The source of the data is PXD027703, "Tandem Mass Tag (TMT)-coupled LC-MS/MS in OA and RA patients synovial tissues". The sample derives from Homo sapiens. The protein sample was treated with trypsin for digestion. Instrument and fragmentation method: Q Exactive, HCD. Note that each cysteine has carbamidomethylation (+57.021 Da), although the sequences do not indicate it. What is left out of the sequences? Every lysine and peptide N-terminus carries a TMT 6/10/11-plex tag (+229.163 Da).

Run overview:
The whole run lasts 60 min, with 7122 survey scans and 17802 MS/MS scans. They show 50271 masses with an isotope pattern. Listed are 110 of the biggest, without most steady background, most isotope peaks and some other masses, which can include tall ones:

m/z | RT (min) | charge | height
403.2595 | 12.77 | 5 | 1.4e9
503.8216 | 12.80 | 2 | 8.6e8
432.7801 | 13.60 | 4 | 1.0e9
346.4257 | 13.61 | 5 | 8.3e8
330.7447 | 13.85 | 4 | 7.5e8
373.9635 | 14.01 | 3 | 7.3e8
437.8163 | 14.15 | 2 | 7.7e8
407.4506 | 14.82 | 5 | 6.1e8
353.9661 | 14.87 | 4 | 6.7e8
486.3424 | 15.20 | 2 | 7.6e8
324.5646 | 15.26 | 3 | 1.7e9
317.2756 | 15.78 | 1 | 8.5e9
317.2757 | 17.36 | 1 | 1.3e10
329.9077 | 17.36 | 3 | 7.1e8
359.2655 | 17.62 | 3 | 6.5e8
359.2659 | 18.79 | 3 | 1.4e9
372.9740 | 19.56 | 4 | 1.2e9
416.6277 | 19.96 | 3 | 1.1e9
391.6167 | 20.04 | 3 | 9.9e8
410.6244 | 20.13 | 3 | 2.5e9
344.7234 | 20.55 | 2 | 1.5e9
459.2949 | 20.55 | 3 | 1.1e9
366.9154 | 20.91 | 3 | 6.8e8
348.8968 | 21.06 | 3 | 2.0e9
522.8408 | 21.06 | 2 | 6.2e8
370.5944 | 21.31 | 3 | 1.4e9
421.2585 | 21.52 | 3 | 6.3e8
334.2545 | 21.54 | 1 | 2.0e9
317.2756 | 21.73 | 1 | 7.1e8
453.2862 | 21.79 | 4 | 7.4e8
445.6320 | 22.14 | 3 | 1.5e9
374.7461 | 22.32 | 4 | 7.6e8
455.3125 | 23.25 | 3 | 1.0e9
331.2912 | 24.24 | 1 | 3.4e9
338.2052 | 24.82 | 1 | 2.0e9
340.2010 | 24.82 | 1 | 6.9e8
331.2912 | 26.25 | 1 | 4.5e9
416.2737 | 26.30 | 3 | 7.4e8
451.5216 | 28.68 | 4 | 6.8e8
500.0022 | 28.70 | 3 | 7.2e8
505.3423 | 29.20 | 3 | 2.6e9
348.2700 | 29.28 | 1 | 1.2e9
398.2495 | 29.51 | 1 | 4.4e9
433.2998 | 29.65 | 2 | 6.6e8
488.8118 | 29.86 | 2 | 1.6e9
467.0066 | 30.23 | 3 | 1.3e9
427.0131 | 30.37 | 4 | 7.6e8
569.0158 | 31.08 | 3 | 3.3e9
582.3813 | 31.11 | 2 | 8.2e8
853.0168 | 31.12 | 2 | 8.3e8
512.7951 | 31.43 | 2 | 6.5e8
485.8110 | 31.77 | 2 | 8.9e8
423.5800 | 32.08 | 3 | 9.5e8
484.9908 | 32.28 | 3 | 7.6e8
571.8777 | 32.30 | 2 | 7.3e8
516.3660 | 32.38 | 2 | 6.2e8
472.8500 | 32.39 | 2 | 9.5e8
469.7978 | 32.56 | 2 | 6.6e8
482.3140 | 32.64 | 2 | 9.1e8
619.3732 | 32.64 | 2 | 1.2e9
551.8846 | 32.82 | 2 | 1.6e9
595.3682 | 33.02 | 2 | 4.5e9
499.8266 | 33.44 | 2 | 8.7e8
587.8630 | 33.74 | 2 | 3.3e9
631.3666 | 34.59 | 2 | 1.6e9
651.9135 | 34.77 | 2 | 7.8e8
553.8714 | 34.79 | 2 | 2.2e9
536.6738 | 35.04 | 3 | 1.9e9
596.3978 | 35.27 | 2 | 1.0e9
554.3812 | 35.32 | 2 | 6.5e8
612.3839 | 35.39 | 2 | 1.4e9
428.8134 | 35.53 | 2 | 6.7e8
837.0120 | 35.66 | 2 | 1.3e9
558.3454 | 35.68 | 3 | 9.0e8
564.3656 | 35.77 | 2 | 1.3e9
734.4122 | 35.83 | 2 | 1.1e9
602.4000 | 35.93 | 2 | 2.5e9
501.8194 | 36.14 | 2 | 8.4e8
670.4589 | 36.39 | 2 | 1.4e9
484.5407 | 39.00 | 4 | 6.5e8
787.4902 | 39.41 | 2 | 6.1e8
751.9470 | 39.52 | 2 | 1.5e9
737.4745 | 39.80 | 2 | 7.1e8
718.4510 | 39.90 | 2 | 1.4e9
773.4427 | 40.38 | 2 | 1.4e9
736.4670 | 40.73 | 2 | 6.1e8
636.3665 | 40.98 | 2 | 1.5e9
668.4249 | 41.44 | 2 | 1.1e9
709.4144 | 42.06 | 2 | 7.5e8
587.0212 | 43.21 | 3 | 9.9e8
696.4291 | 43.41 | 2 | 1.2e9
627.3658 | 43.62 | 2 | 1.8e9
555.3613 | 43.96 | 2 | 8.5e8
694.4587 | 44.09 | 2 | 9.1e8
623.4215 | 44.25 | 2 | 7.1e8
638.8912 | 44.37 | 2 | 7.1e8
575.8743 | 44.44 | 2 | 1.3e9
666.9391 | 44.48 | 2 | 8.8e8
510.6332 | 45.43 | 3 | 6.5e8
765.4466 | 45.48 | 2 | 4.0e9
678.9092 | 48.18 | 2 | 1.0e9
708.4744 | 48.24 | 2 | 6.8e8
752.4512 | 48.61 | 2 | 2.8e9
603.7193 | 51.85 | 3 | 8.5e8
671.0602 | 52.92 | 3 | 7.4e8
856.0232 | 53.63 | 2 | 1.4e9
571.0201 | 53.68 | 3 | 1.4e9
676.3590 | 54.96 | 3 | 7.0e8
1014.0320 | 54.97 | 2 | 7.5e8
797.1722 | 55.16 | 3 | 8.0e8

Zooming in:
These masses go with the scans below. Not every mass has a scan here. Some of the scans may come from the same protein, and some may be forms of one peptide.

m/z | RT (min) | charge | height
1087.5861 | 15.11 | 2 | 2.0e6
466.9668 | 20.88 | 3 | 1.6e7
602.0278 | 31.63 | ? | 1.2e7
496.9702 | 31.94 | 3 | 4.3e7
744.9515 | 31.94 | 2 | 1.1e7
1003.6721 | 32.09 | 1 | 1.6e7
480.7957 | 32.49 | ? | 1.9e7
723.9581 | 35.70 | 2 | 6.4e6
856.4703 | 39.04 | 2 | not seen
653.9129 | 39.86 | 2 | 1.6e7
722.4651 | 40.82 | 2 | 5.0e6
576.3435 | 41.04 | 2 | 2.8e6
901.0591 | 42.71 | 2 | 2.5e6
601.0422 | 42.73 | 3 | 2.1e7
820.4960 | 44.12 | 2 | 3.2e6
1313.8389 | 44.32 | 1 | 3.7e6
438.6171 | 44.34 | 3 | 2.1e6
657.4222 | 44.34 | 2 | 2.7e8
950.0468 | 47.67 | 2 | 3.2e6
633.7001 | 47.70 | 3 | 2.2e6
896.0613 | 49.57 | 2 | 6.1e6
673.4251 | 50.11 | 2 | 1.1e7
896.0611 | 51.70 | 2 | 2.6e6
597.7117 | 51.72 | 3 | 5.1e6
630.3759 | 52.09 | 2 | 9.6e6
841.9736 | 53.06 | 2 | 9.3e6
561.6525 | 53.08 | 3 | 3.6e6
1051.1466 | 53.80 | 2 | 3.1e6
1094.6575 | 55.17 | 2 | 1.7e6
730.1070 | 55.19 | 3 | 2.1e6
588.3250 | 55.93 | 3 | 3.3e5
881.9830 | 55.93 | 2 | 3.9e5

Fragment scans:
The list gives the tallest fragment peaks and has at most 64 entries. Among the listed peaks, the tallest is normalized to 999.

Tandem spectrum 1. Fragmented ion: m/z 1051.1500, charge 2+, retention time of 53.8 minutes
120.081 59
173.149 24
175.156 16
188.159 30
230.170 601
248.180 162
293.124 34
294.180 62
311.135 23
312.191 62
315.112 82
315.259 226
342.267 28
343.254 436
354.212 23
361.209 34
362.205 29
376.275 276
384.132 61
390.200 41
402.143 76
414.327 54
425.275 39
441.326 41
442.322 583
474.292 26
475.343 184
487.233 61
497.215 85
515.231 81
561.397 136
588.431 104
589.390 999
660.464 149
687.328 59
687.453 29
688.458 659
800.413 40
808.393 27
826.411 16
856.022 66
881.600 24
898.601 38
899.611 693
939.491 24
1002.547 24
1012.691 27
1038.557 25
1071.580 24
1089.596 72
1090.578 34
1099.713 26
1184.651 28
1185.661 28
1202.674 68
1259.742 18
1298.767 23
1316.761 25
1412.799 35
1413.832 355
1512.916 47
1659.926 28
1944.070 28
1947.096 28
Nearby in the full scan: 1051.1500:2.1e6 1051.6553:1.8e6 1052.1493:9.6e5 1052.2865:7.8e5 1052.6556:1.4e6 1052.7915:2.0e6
Peptide call: IVFVPGCSIPLTIVK (confidence 0.99)
From: Arginine--tRNA ligase, cytoplasmic (RARS1, P54136)
Fragment ions:
120.081 → imm(F)
230.170 → whole tag
294.180 → internal-PLT-18
312.191 → internal-PLT
315.112 → internal-PGC
315.259 → a1
343.254 → b1
376.275 → y1
402.143 → internal-PGCS
414.327 → a2
425.275 → internal-IPLT
442.322 → b2
475.343 → y2
515.231 → internal-PGCSI
561.397 → a3
588.431 → y3
589.390 → b3
660.464 → a4
688.458 → b4
881.600 → y6-18
899.611 → y6
1002.547 → b7
1012.691 → y7
1071.580 → b8-18
1089.596 → b8
1099.713 → y8
1184.651 → b9-18
1185.661 → b9-18 M+1
1202.674 → b9
1259.742 → y9
1298.767 → y10-18
1316.761 → y10
1412.799 → b11
1413.832 → y11
1512.916 → y12

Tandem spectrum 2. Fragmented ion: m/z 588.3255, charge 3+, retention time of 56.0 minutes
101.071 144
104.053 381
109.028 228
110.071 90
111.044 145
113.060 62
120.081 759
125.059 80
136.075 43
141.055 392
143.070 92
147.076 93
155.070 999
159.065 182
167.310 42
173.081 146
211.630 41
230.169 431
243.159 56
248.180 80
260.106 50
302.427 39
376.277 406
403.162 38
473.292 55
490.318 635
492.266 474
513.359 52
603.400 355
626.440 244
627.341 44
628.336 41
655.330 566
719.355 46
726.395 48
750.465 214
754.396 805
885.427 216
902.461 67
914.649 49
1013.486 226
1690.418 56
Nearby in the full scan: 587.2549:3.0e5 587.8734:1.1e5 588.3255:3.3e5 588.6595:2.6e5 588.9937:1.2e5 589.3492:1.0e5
Peptide call: FDYVMQFLNK (confidence 0.99)
From: Glutaminase kidney isoform, mitochondrial (GLS, O94925)
Fragment ions:
101.071 → imm(Q)
104.053 → imm(M)
120.081 → imm(F)
136.075 → imm(Y)
230.169 → whole tag
260.106 → internal-MQ
376.277 → y1
473.292 → y2-17
490.318 → y2
492.266 → b2
603.400 → y3
627.341 → a3
655.330 → b3
750.465 → y4
754.396 → b4
885.427 → b5
1013.486 → b6

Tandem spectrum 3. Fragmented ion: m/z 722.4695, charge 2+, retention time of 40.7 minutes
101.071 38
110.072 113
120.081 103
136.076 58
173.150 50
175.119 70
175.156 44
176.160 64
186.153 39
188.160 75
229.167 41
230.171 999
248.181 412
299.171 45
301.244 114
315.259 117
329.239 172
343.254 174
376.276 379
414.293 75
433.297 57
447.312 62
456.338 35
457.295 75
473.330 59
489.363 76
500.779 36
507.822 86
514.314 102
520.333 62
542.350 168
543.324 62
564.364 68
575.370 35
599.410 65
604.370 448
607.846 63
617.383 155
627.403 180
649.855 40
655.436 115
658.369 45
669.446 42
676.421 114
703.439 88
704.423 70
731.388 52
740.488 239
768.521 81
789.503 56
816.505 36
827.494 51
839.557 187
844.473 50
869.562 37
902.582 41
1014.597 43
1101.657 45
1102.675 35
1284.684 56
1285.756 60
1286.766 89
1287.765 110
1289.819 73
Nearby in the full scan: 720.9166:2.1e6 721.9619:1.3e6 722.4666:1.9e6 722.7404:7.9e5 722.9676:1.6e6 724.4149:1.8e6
Peptide call: LAQLITQAK (confidence 0.99)
From: Sphingomyelin phosphodiesterase 4 (SMPD4, Q9NXE4)
Fragment ions:
101.071 → imm(Q)
230.171 → whole tag
315.259 → a1
343.254 → b1
376.276 → y1
414.293 → b2
447.312 → y2
542.350 → b3
575.370 → y3
655.436 → b4
676.421 → y4
768.521 → b5
789.503 → y5
869.562 → b6
902.582 → y6

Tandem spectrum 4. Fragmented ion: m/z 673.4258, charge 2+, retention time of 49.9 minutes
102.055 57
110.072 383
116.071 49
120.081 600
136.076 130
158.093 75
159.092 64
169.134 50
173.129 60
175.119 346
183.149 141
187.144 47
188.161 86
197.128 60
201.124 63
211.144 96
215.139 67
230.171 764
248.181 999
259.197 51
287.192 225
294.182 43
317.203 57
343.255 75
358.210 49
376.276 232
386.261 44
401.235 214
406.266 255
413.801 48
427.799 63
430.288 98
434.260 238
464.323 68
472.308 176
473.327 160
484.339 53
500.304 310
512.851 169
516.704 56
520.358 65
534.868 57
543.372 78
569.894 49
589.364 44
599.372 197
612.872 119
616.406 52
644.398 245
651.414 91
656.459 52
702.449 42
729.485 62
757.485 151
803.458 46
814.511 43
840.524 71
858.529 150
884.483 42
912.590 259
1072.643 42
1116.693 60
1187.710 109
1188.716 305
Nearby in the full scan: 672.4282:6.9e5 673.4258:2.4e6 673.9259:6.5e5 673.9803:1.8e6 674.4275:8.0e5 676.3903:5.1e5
Peptide call: GFPLITITVR (confidence 0.99)
From: Endoplasmic reticulum aminopeptidase 1 (ERAP1, Q9NZ08)
Fragment ions:
120.081 → imm(F)
158.093 → y1-17
175.119 → y1
230.171 → whole tag
259.197 → a1
287.192 → b1
358.210 → y3-17
406.266 → a2
434.260 → b2
589.364 → y5
616.406 → a4
644.398 → b4
702.449 → y6
729.485 → a5
757.485 → b5
840.524 → b6-18
858.529 → b6
912.590 → y8

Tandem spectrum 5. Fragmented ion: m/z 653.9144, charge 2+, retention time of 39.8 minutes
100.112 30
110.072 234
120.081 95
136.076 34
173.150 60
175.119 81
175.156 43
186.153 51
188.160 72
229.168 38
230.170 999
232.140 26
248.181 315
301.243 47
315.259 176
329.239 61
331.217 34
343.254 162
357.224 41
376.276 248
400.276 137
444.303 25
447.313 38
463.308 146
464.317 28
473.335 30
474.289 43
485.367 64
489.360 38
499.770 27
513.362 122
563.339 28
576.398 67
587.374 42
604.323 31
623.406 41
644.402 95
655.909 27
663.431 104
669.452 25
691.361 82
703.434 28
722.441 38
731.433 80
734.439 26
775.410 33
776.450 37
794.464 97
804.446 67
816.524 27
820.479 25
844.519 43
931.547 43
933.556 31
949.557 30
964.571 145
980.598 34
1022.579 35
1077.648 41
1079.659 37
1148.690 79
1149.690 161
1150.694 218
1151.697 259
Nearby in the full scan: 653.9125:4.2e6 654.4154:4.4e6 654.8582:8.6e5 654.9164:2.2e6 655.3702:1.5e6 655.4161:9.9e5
Peptide call: IGLMSLSK (confidence 0.99)
From: Utrophin (UTRN, P46939)
Fragment ions:
230.170 → whole tag
315.259 → a1
343.254 → b1
376.276 → y1
400.276 → b2
463.308 → y2
485.367 → a3
513.362 → b3
576.398 → y3
644.402 → b4
663.431 → y4
703.434 → a5
731.433 → b5
776.450 → y5-18
794.464 → y5
816.524 → a6
844.519 → b6
931.547 → b7
964.571 → y7

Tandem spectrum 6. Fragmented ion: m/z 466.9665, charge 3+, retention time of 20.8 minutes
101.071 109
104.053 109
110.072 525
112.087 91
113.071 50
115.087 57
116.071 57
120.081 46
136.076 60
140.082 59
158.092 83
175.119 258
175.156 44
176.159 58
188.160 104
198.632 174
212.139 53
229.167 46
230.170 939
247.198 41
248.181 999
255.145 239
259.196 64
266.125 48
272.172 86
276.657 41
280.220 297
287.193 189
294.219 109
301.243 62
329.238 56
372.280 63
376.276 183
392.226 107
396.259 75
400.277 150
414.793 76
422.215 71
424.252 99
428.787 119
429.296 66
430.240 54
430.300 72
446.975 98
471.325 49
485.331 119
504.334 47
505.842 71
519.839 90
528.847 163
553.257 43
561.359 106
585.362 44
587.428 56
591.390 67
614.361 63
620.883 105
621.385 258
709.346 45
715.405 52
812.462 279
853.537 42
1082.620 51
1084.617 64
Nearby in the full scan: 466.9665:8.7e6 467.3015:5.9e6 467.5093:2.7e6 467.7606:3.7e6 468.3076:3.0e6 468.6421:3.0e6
Peptide call: KPTALSAPR (confidence 0.99)
From: MOB kinase activator 3A (MOB3A, Q96BX8)
Fragment ions:
112.087 → imm(R-17)
158.092 → y1-17
175.119 → y1
230.170 → whole tag
255.145 → y2-17
272.172 → y2
294.219 → b1^2
428.787 → b4^2
430.240 → y4
485.331 → b5^2
519.839 → b6-18^2
528.847 → b6^2
587.428 → b1
614.361 → y6
715.405 → y7
812.462 → y8

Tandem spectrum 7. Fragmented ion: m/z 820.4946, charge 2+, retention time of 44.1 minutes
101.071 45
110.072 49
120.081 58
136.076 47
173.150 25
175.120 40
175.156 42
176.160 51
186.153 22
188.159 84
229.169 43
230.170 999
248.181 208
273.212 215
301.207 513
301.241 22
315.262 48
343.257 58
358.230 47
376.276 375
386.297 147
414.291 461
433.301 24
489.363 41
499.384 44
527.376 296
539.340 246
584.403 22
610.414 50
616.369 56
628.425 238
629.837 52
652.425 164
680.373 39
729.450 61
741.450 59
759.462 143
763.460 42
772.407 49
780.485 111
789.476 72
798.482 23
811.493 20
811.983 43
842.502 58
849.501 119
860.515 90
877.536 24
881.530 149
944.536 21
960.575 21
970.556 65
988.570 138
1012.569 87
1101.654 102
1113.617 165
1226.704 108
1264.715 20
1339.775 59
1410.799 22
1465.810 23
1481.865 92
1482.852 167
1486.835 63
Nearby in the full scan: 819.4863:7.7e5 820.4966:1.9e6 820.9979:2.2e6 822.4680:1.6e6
Peptide call: AILTMTQLYK (confidence 0.99)
From: Symplekin (SYMPK, Q92797)
Fragment ions:
101.071 → imm(Q)
136.076 → imm(Y)
230.170 → whole tag
273.212 → a1
301.207 → b1
376.276 → y1
386.297 → a2
414.291 → b2
499.384 → a3
527.376 → b3
539.340 → y2
610.414 → b4-18
628.425 → b4
652.425 → y3
741.450 → b5-18
759.462 → b5
763.460 → y4-17
780.485 → y4
811.493 → prec-18^2
811.983 → prec-17^2
842.502 → b6-18
860.515 → b6
881.530 → y5
960.575 → a7
970.556 → b7-18
988.570 → b7
1012.569 → y6
1101.654 → b8
1113.617 → y7
1226.704 → y8
1264.715 → b9
1339.775 → y9

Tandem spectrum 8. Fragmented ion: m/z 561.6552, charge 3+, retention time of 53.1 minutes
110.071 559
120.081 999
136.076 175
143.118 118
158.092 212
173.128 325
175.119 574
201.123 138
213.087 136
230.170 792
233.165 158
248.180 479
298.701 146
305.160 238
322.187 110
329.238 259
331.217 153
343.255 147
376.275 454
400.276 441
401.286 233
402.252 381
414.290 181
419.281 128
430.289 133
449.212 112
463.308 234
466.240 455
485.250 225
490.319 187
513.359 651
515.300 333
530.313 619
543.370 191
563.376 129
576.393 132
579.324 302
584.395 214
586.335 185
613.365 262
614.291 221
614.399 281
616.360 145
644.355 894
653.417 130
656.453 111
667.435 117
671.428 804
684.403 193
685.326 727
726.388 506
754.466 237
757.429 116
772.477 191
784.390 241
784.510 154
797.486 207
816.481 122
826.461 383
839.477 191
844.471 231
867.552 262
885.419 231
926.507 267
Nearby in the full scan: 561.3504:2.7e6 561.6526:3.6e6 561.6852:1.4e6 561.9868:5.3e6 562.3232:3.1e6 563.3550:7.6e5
Peptide call: TAQNLSIFLGSFR (confidence 0.99)
From: Protein diaphanous homolog 1 (DIAPH1, O60610)
Fragment ions:
120.081 → imm(F)
158.092 → y1-17
175.119 → y1
230.170 → whole tag
305.160 → y2-17
322.187 → y2
331.217 → b1
402.252 → b2
449.212 → y4-17
466.240 → y4
530.313 → b3
579.324 → y5
616.360 → a4
644.355 → b4
726.388 → y6
816.481 → a6
826.461 → b6-18
839.477 → y7
844.471 → b6
926.507 → y8

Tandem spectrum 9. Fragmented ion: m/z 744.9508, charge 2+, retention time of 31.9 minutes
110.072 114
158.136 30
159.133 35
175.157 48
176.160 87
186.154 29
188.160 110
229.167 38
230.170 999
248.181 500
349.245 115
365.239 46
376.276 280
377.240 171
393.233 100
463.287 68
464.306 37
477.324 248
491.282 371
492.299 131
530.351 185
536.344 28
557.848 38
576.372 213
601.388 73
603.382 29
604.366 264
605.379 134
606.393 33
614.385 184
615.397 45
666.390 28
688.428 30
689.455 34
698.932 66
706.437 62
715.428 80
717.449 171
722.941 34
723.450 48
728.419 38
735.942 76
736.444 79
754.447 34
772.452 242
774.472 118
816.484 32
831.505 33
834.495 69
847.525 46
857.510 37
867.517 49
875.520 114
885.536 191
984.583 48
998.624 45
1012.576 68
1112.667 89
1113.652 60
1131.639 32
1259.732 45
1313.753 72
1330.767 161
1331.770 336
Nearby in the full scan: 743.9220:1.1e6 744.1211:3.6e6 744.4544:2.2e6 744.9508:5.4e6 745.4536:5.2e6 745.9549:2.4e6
Peptide call: FNILGTHTK (confidence 0.99)
From: Signal transducer and activator of transcription 1-alpha/beta (STAT1, P42224)
Fragment ions:
110.072 → imm(H)
230.170 → whole tag
349.245 → a1
376.276 → y1
377.240 → b1
463.287 → a2
477.324 → y2
491.282 → b2
576.372 → a3
604.366 → b3
614.385 → y3
689.455 → a4
715.428 → y4
717.449 → b4
735.942 → prec-18^2
736.444 → prec-17^2
754.447 → y5-18
772.452 → y5
774.472 → b5
847.525 → a6
857.510 → b6-18
875.520 → b6
885.536 → y6
984.583 → a7
998.624 → y7
1012.576 → b7
1112.667 → y8

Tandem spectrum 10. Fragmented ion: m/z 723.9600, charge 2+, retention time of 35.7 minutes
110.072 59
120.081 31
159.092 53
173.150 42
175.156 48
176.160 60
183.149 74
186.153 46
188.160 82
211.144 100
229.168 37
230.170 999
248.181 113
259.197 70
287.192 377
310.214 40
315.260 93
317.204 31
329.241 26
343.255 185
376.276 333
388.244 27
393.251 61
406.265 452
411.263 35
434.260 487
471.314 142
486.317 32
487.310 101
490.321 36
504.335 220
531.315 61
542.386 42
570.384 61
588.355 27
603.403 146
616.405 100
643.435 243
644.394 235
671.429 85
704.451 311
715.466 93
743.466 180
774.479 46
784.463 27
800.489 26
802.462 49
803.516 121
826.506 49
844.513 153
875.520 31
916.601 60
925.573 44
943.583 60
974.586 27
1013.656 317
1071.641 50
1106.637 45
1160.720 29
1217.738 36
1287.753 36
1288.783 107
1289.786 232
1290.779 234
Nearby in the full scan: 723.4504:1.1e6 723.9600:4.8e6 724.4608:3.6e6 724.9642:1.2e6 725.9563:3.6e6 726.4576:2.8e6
Peptide call: GFPLVTVQK (confidence 0.99)
From: Leucyl-cystinyl aminopeptidase (LNPEP, Q9UIQ6)
Fragment ions:
120.081 → imm(F)
183.149 → internal-PL-28
211.144 → internal-PL
230.170 → whole tag
259.197 → a1
287.192 → b1
310.214 → internal-PLV
376.276 → y1
406.265 → a2
411.263 → internal-PLVT
434.260 → b2
487.310 → y2-17
504.335 → y2
531.315 → b3
603.403 → y3
616.405 → a4
644.394 → b4
704.451 → y4
715.466 → a5
743.466 → b5
803.516 → y5
826.506 → b6-18
844.513 → b6
916.601 → y6
925.573 → b7-18
943.583 → b7
1013.656 → y7
1071.641 → b8
1160.720 → y8

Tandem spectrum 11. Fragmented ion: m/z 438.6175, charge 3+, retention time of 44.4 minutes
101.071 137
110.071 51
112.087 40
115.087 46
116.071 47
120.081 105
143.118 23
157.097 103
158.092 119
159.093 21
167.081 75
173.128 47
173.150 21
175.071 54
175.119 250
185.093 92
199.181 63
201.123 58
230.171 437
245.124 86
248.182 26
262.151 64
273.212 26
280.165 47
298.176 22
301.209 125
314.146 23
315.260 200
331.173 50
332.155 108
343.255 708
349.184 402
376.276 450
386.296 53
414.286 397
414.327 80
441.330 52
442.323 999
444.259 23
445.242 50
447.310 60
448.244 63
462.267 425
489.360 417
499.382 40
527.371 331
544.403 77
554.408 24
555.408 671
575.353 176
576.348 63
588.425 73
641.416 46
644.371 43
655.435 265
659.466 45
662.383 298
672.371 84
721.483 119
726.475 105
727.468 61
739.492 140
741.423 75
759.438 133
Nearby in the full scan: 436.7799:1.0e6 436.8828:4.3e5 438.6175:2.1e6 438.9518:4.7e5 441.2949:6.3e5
Peptide call: LVLPSLISSR (confidence 0.99)
From: Methanethiol oxidase (SELENBP1, Q13228)
Fragment ions:
112.087 → imm(R-17)
157.097 → internal-PS-28
158.092 → y1-17
167.081 → internal-PS-18
173.128 → internal-SL-28
175.071 → internal-SS
175.119 → y1
185.093 → internal-PS
201.123 → internal-SL
230.171 → whole tag
245.124 → y2-17
262.151 → y2
280.165 → internal-LPS-18
298.176 → internal-LPS
315.260 → a1
331.173 → y3-18
332.155 → y3-17
343.255 → b1
349.184 → y3
414.327 → a2
442.323 → b2
444.259 → y4-18
445.242 → y4-17
462.267 → y4
555.408 → b3
575.353 → y5
644.371 → y6-18
662.383 → y6
721.483 → b5-18
739.492 → b5
741.423 → y7-18
759.438 → y7

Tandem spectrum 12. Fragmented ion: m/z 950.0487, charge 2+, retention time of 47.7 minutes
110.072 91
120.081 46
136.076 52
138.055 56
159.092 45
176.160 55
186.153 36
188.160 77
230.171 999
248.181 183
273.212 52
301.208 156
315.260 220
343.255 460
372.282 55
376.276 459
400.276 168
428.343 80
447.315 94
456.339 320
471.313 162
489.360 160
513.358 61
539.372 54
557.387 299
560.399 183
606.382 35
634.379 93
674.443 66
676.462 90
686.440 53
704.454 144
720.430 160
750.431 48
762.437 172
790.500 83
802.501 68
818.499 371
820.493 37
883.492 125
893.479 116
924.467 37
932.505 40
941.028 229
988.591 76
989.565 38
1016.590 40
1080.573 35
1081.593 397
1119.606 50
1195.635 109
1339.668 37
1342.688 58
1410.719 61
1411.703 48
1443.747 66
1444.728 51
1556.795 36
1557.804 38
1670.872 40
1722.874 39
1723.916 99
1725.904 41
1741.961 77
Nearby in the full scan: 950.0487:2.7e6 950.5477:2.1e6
Peptide call: LLTFNPTYCALK (confidence 0.99)
From: Ubiquitin conjugation factor E4 A (UBE4A, Q14139)
Fragment ions:
120.081 → imm(F)
136.076 → imm(Y)
230.171 → whole tag
315.260 → a1
343.255 → b1
376.276 → y1
428.343 → a2
456.339 → b2
489.360 → y2
539.372 → b3-18
557.387 → b3
560.399 → y3
676.462 → a4
686.440 → b4-18
704.454 → b4
720.430 → y4
790.500 → a5
818.499 → b5
883.492 → y5
1016.590 → b7
1081.593 → y7
1195.635 → y8
1410.719 → b10
1443.747 → y10

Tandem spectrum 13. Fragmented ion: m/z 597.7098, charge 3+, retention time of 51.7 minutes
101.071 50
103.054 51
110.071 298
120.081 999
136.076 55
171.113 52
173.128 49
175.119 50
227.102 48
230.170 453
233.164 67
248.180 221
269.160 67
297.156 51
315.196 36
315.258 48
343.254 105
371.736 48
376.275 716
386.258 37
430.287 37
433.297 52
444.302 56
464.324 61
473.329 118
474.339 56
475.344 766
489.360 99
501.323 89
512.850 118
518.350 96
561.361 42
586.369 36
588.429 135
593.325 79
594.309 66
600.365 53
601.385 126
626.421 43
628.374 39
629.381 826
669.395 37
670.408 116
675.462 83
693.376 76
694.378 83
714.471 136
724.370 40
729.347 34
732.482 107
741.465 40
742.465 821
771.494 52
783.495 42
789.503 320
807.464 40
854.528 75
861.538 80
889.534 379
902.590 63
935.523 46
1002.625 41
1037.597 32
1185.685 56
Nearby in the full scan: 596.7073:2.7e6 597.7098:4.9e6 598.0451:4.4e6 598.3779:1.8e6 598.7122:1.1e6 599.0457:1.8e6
Peptide call: LTGQLFLGGSIVK (confidence 0.99)
From: Methanethiol oxidase (SELENBP1, Q13228)
Fragment ions:
101.071 → imm(Q)
120.081 → imm(F)
171.113 → internal-LG
230.170 → whole tag
315.258 → a1
343.254 → b1
376.275 → y1
444.302 → b2
473.329 → a3
475.344 → y2
501.323 → b3
588.429 → y3
601.385 → a4
629.381 → b4
675.462 → y4
714.471 → y5-18
732.482 → y5
742.465 → b5
771.494 → y6-18
789.503 → y6
861.538 → a6
889.534 → b6
902.590 → y7
1002.625 → b7
1185.685 → b10-18

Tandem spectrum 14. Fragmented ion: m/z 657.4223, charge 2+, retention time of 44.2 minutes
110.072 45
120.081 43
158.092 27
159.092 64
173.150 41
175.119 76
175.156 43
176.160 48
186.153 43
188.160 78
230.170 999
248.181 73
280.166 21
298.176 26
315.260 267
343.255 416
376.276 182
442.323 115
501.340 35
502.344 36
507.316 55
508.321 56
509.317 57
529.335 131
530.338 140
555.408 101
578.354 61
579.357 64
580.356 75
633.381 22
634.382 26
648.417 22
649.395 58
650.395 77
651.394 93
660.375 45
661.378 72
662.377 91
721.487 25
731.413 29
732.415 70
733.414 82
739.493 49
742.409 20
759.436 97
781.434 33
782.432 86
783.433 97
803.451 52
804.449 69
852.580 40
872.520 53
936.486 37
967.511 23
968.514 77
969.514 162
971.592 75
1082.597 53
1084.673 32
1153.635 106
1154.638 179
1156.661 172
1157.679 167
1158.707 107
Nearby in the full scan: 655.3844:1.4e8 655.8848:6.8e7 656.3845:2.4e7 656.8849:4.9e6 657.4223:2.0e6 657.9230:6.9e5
Same neutral mass as scan 11, at another charge and at about the same time. Recurring here: scan 11's b1, b2, b3, b5, y1, y6 and y7.
Peptide call: LVLPSLISSR (confidence 0.99)
From: Methanethiol oxidase (SELENBP1, Q13228)
Fragment ions:
158.092 → y1-17
175.119 → y1
230.170 → whole tag
280.166 → internal-LPS-18
298.176 → internal-LPS
315.260 → a1
343.255 → b1
442.323 → b2
555.408 → b3
648.417 → prec-18^2
662.377 → y6
721.487 → b5-18
739.493 → b5
742.409 → y7-17
759.436 → y7
852.580 → b6
872.520 → y8
971.592 → y9

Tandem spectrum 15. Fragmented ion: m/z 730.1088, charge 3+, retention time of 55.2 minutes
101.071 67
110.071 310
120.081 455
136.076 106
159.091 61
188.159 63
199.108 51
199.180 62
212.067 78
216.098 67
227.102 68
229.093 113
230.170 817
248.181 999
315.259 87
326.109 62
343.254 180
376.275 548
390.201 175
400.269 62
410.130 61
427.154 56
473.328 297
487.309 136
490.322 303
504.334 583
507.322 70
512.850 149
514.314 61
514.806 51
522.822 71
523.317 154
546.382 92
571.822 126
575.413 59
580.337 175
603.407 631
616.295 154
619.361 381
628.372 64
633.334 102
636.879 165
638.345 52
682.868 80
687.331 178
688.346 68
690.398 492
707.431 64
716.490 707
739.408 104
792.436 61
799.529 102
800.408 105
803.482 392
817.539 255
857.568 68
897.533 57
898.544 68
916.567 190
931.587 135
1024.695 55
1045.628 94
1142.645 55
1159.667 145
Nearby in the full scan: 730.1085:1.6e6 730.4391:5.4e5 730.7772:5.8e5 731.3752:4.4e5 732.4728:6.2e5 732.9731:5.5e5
Peptide call: IFLLTNNNLLLADQK (confidence 0.99)
From: Unconventional myosin-Ib (MYO1B, O43795)
Fragment ions:
101.071 → imm(Q)
120.081 → imm(F)
216.098 → internal-TN
229.093 → internal-NN
230.170 → whole tag
315.259 → a1
343.254 → b1
376.275 → y1
487.309 → y2-17
490.322 → b2
504.334 → y2
575.413 → a3
603.407 → b3
619.361 → y3
690.398 → y4
716.490 → b4
799.529 → b5-18
803.482 → y5
817.539 → b5
916.567 → y6
931.587 → b6
1045.628 → b7
1142.645 → b8-17
1159.667 → b8

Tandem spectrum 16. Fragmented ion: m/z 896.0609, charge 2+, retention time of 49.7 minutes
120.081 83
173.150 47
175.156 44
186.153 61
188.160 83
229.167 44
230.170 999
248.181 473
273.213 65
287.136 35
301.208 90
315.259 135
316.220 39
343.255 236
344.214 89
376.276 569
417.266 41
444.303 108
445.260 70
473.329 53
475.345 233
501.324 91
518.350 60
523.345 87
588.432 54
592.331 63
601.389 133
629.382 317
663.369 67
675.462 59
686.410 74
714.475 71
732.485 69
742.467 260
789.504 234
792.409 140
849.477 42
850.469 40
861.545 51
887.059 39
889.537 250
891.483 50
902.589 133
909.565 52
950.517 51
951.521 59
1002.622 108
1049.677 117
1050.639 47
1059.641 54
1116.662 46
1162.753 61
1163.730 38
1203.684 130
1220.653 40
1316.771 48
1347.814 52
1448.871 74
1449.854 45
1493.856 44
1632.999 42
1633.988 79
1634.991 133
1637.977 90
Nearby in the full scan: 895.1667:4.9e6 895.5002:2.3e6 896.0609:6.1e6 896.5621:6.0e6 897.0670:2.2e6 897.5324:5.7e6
Same neutral mass as scan 13, at another charge, but 2 min earlier. The peaks in common include that scan's b7, y1, y2, y3, y4, y5, y6 and y7.
Peptide call: LTGQLFLGGSIVK (confidence 0.99)
From: Methanethiol oxidase (SELENBP1, Q13228)
Fragment ions:
120.081 → imm(F)
230.170 → whole tag
287.136 → internal-TGQ
315.259 → a1
343.255 → b1
376.276 → y1
444.303 → b2
473.329 → a3
475.345 → y2
501.324 → b3
588.432 → y3
601.389 → a4
629.382 → b4
675.462 → y4
714.475 → y5-18
732.485 → y5
742.467 → b5
789.504 → y6
861.545 → a6
887.059 → prec-18^2
889.537 → b6
902.589 → y7
1002.622 → b7
1059.641 → b8
1116.662 → b9
1316.771 → b11
1347.814 → y11
1448.871 → y12

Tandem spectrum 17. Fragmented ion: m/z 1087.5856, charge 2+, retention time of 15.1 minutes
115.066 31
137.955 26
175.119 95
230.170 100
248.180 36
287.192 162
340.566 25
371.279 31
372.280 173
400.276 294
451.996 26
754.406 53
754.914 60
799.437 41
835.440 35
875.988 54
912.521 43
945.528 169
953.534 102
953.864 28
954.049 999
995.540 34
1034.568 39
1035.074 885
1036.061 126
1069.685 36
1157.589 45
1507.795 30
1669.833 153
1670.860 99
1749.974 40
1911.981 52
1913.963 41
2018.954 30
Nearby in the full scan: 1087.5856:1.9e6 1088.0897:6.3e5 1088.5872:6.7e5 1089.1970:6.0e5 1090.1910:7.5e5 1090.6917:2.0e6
Peptide call: no confident match

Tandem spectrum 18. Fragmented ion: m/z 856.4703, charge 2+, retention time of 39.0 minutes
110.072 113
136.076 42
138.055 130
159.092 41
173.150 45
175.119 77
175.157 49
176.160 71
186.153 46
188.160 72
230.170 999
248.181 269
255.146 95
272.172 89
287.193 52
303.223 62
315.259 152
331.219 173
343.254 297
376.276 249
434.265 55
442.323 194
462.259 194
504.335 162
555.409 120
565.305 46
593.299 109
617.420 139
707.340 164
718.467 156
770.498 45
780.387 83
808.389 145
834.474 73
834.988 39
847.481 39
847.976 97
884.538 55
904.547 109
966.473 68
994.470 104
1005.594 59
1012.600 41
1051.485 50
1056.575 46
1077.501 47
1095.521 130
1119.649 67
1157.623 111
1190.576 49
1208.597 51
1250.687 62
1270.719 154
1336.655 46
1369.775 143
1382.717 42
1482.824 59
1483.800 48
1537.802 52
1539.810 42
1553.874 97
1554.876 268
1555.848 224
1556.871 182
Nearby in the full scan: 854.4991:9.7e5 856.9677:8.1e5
Peptide call: TMMNTWTLQK (confidence 0.99)
From: Endoplasmic reticulum aminopeptidase 1 (ERAP1, Q9NZ08)
Fragment ions:
159.092 → imm(W)
230.170 → whole tag
303.223 → a1
331.219 → b1
376.276 → y1
434.265 → a2
462.259 → b2
504.335 → y2
565.305 → a3
593.299 → b3
617.420 → y3
707.340 → b4
718.467 → y4
808.389 → b5
904.547 → y5
966.473 → a6
994.470 → b6
1005.594 → y6
1077.501 → b7-18
1095.521 → b7
1208.597 → b8
1250.687 → y8
1336.655 → b9

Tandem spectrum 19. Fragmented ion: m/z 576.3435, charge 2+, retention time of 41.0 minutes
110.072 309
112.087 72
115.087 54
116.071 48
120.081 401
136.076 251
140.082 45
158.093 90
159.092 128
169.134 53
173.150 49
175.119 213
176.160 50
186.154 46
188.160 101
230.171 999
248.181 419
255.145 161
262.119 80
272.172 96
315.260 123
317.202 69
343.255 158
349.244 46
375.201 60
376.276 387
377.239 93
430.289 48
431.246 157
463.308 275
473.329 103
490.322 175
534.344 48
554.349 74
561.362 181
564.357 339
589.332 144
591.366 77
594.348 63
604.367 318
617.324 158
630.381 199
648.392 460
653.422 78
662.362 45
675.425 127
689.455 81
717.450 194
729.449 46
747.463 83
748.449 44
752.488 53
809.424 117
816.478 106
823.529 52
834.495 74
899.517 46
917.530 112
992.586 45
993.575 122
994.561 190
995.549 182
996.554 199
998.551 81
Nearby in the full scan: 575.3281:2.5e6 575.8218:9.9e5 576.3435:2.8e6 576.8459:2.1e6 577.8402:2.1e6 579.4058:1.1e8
Peptide call: IFNLYPR (confidence 0.99)
From: Dihydropyrimidinase-related protein 3 (DPYSL3, Q14195) (or a close relative)
Fragment ions:
112.087 → imm(R-17)
120.081 → imm(F)
136.076 → imm(Y)
158.093 → y1-17
175.119 → y1
230.171 → whole tag
255.145 → y2-17
272.172 → y2
315.260 → a1
343.255 → b1
375.201 → internal-FNL
490.322 → b2
604.367 → b3
662.362 → y5
689.455 → a4
717.450 → b4
809.424 → y6

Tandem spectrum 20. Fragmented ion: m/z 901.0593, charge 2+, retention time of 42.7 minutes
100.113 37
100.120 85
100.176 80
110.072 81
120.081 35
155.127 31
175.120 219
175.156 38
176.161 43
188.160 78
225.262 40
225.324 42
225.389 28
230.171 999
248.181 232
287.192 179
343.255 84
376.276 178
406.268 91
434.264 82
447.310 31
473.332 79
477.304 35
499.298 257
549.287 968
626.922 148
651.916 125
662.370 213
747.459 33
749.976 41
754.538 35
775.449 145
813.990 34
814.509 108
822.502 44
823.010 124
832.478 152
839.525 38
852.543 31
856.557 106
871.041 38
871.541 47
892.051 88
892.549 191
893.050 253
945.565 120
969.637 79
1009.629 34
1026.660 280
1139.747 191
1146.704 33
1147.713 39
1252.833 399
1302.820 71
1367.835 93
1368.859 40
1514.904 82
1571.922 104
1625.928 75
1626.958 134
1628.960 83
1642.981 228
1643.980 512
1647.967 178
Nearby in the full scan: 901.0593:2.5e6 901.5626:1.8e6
Peptide call: GFDILGIKPVQR (confidence 0.99)
From: Arginine--tRNA ligase, cytoplasmic (RARS1, P54136)
Fragment ions:
120.081 → imm(F)
175.120 → y1
230.171 → whole tag
287.192 → b1
406.268 → a2
434.264 → b2
499.298 → y4
549.287 → b3
626.922 → y9^2
651.916 → b8^2
662.370 → b4
747.459 → a5
749.976 → b10^2
775.449 → b5
813.990 → b11^2
832.478 → b6
839.525 → y5-17
856.557 → y5
892.051 → prec-18^2
892.549 → prec-17^2
893.050 → prec-17^2 M+1
945.565 → b7
969.637 → y6
1009.629 → y7-17
1026.660 → y7
1139.747 → y8
1252.833 → y9
1302.820 → b8
1367.835 → y10
1514.904 → y11

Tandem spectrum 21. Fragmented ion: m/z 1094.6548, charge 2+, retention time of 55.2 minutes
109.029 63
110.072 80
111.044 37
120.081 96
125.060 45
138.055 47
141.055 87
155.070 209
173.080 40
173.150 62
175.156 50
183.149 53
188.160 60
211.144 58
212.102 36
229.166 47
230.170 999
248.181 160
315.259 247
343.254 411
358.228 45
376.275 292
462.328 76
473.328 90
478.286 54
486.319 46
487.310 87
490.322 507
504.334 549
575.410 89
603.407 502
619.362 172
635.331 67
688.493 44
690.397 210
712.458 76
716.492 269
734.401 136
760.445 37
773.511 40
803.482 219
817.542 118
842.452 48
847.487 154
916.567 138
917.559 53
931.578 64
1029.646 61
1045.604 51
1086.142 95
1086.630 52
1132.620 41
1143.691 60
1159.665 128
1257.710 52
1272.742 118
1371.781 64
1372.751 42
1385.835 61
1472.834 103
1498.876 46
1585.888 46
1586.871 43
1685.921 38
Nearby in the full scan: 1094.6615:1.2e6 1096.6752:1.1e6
Same neutral mass as scan 15, in a different charge state and at about the same time. Shared peaks include that scan's b6, b8, y1, y2, y3, y4, y5 and y6.
Peptide call: IFLLTNNNLLLADQK (confidence 0.90)
From: Unconventional myosin-Ib (MYO1B, O43795)
Fragment ions:
120.081 → imm(F)
230.170 → whole tag
315.259 → a1
343.254 → b1
376.275 → y1
462.328 → a2
486.319 → y2-18
487.310 → y2-17
490.322 → b2
504.334 → y2
575.410 → a3
603.407 → b3
619.362 → y3
688.493 → a4
690.397 → y4
716.492 → b4
803.482 → y5
817.542 → b5
916.567 → y6
931.578 → b6
1029.646 → y7
1086.142 → prec-17^2
1143.691 → y8
1159.665 → b8
1272.742 → b9
1371.781 → y10
1385.835 → b10
1472.834 → y11

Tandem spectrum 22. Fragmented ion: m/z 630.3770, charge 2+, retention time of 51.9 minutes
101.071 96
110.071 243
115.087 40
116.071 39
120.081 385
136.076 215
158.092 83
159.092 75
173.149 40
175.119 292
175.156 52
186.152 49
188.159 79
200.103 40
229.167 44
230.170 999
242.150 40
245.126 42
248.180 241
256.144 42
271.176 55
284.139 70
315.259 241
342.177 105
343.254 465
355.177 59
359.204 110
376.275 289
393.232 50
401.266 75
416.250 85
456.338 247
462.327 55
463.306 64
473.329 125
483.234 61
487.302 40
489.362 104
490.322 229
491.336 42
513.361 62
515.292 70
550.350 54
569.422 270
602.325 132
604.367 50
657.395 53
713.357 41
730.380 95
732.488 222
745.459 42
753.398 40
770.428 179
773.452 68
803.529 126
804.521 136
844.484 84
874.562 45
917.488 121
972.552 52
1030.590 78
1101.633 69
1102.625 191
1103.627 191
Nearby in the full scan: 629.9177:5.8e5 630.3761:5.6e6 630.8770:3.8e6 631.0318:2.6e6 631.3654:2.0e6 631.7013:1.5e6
Peptide call: LFPWAQIR (confidence 0.99)
From: Leucyl-cystinyl aminopeptidase (LNPEP, Q9UIQ6)
Fragment ions:
101.071 → imm(Q)
120.081 → imm(F)
158.092 → y1-17
159.092 → imm(W)
175.119 → y1
230.170 → whole tag
271.176 → y2-17
315.259 → a1
343.254 → b1
355.177 → internal-PWA
462.327 → a2
483.234 → internal-PWAQ
487.302 → y4
490.322 → b2
745.459 → a4
753.398 → y6-17
770.428 → y6
773.452 → b4
844.484 → b5
917.488 → y7
972.552 → b6
Likely interfering peptide: LLIYAASSLQSGVPSR (3+), giving y3 359.204, b2 456.338, y5 515.292, b3 569.422, y6 602.325, y7 730.380, b4 732.488, b6 874.562

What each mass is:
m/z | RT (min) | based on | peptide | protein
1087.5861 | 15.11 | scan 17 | unknown | -
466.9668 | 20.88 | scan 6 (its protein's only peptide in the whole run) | KPTALSAPR | MOB3A (rests on one peptide)
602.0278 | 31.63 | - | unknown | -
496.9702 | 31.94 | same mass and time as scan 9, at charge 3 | FNILGTHTK | STAT1
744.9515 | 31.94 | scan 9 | FNILGTHTK | STAT1
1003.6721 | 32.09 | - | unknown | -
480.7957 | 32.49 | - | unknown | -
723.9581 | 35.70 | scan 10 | GFPLVTVQK | LNPEP
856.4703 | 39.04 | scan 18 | TMMNTWTLQK | ERAP1
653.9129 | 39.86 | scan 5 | IGLMSLSK | UTRN
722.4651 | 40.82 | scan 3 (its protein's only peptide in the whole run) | LAQLITQAK | SMPD4 (rests on one peptide)
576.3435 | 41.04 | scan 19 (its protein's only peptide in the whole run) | IFNLYPR | DPYSL3 (or a close relative) (rests on one peptide)
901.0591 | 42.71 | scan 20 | GFDILGIKPVQR | RARS1
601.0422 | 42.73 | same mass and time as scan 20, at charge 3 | GFDILGIKPVQR | RARS1
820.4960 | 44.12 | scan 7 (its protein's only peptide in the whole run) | AILTMTQLYK | SYMPK (rests on one peptide)
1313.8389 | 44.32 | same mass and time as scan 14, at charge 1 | LVLPSLISSR | SELENBP1
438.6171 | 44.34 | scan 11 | LVLPSLISSR | SELENBP1
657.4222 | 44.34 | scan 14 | LVLPSLISSR | SELENBP1
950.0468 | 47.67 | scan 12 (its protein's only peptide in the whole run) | LLTFNPTYCALK | UBE4A (rests on one peptide)
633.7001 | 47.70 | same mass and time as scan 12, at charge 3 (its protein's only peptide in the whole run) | LLTFNPTYCALK | UBE4A (rests on one peptide)
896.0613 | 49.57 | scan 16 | LTGQLFLGGSIVK | SELENBP1
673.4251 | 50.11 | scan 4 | GFPLITITVR | ERAP1
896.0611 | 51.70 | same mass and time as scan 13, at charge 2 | LTGQLFLGGSIVK | SELENBP1
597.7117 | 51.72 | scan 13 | LTGQLFLGGSIVK | SELENBP1
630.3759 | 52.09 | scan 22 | LFPWAQIR | LNPEP
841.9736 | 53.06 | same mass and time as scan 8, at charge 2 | TAQNLSIFLGSFR | DIAPH1
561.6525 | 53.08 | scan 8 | TAQNLSIFLGSFR | DIAPH1
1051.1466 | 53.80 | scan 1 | IVFVPGCSIPLTIVK | RARS1
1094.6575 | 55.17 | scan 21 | IFLLTNNNLLLADQK | MYO1B
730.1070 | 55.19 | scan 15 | IFLLTNNNLLLADQK | MYO1B
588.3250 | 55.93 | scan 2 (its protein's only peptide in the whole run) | FDYVMQFLNK | GLS (rests on one peptide)
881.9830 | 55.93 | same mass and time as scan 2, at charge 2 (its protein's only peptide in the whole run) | FDYVMQFLNK | GLS (rests on one peptide)

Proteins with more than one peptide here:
- Scans 1 and 20: 2 peptides of Arginine--tRNA ligase, cytoplasmic (RARS1, P54136). These scans cover residues 363-377 and 648-659 of its 660 residues.
- Scans 4 and 18: 2 peptides of Endoplasmic reticulum aminopeptidase 1 (ERAP1, Q9NZ08). These scans cover residues 519-538 of its 941 residues.
- Scans 10 and 22: 2 peptides of Leucyl-cystinyl aminopeptidase (LNPEP, Q9UIQ6). These scans cover residues 160-167 and 615-623 of its 1025 residues.
- Scans 11, 13, 14 and 16: 2 peptides of Methanethiol oxidase (SELENBP1, Q13228). These scans cover residues 94-103 and 345-357 of its 472 residues.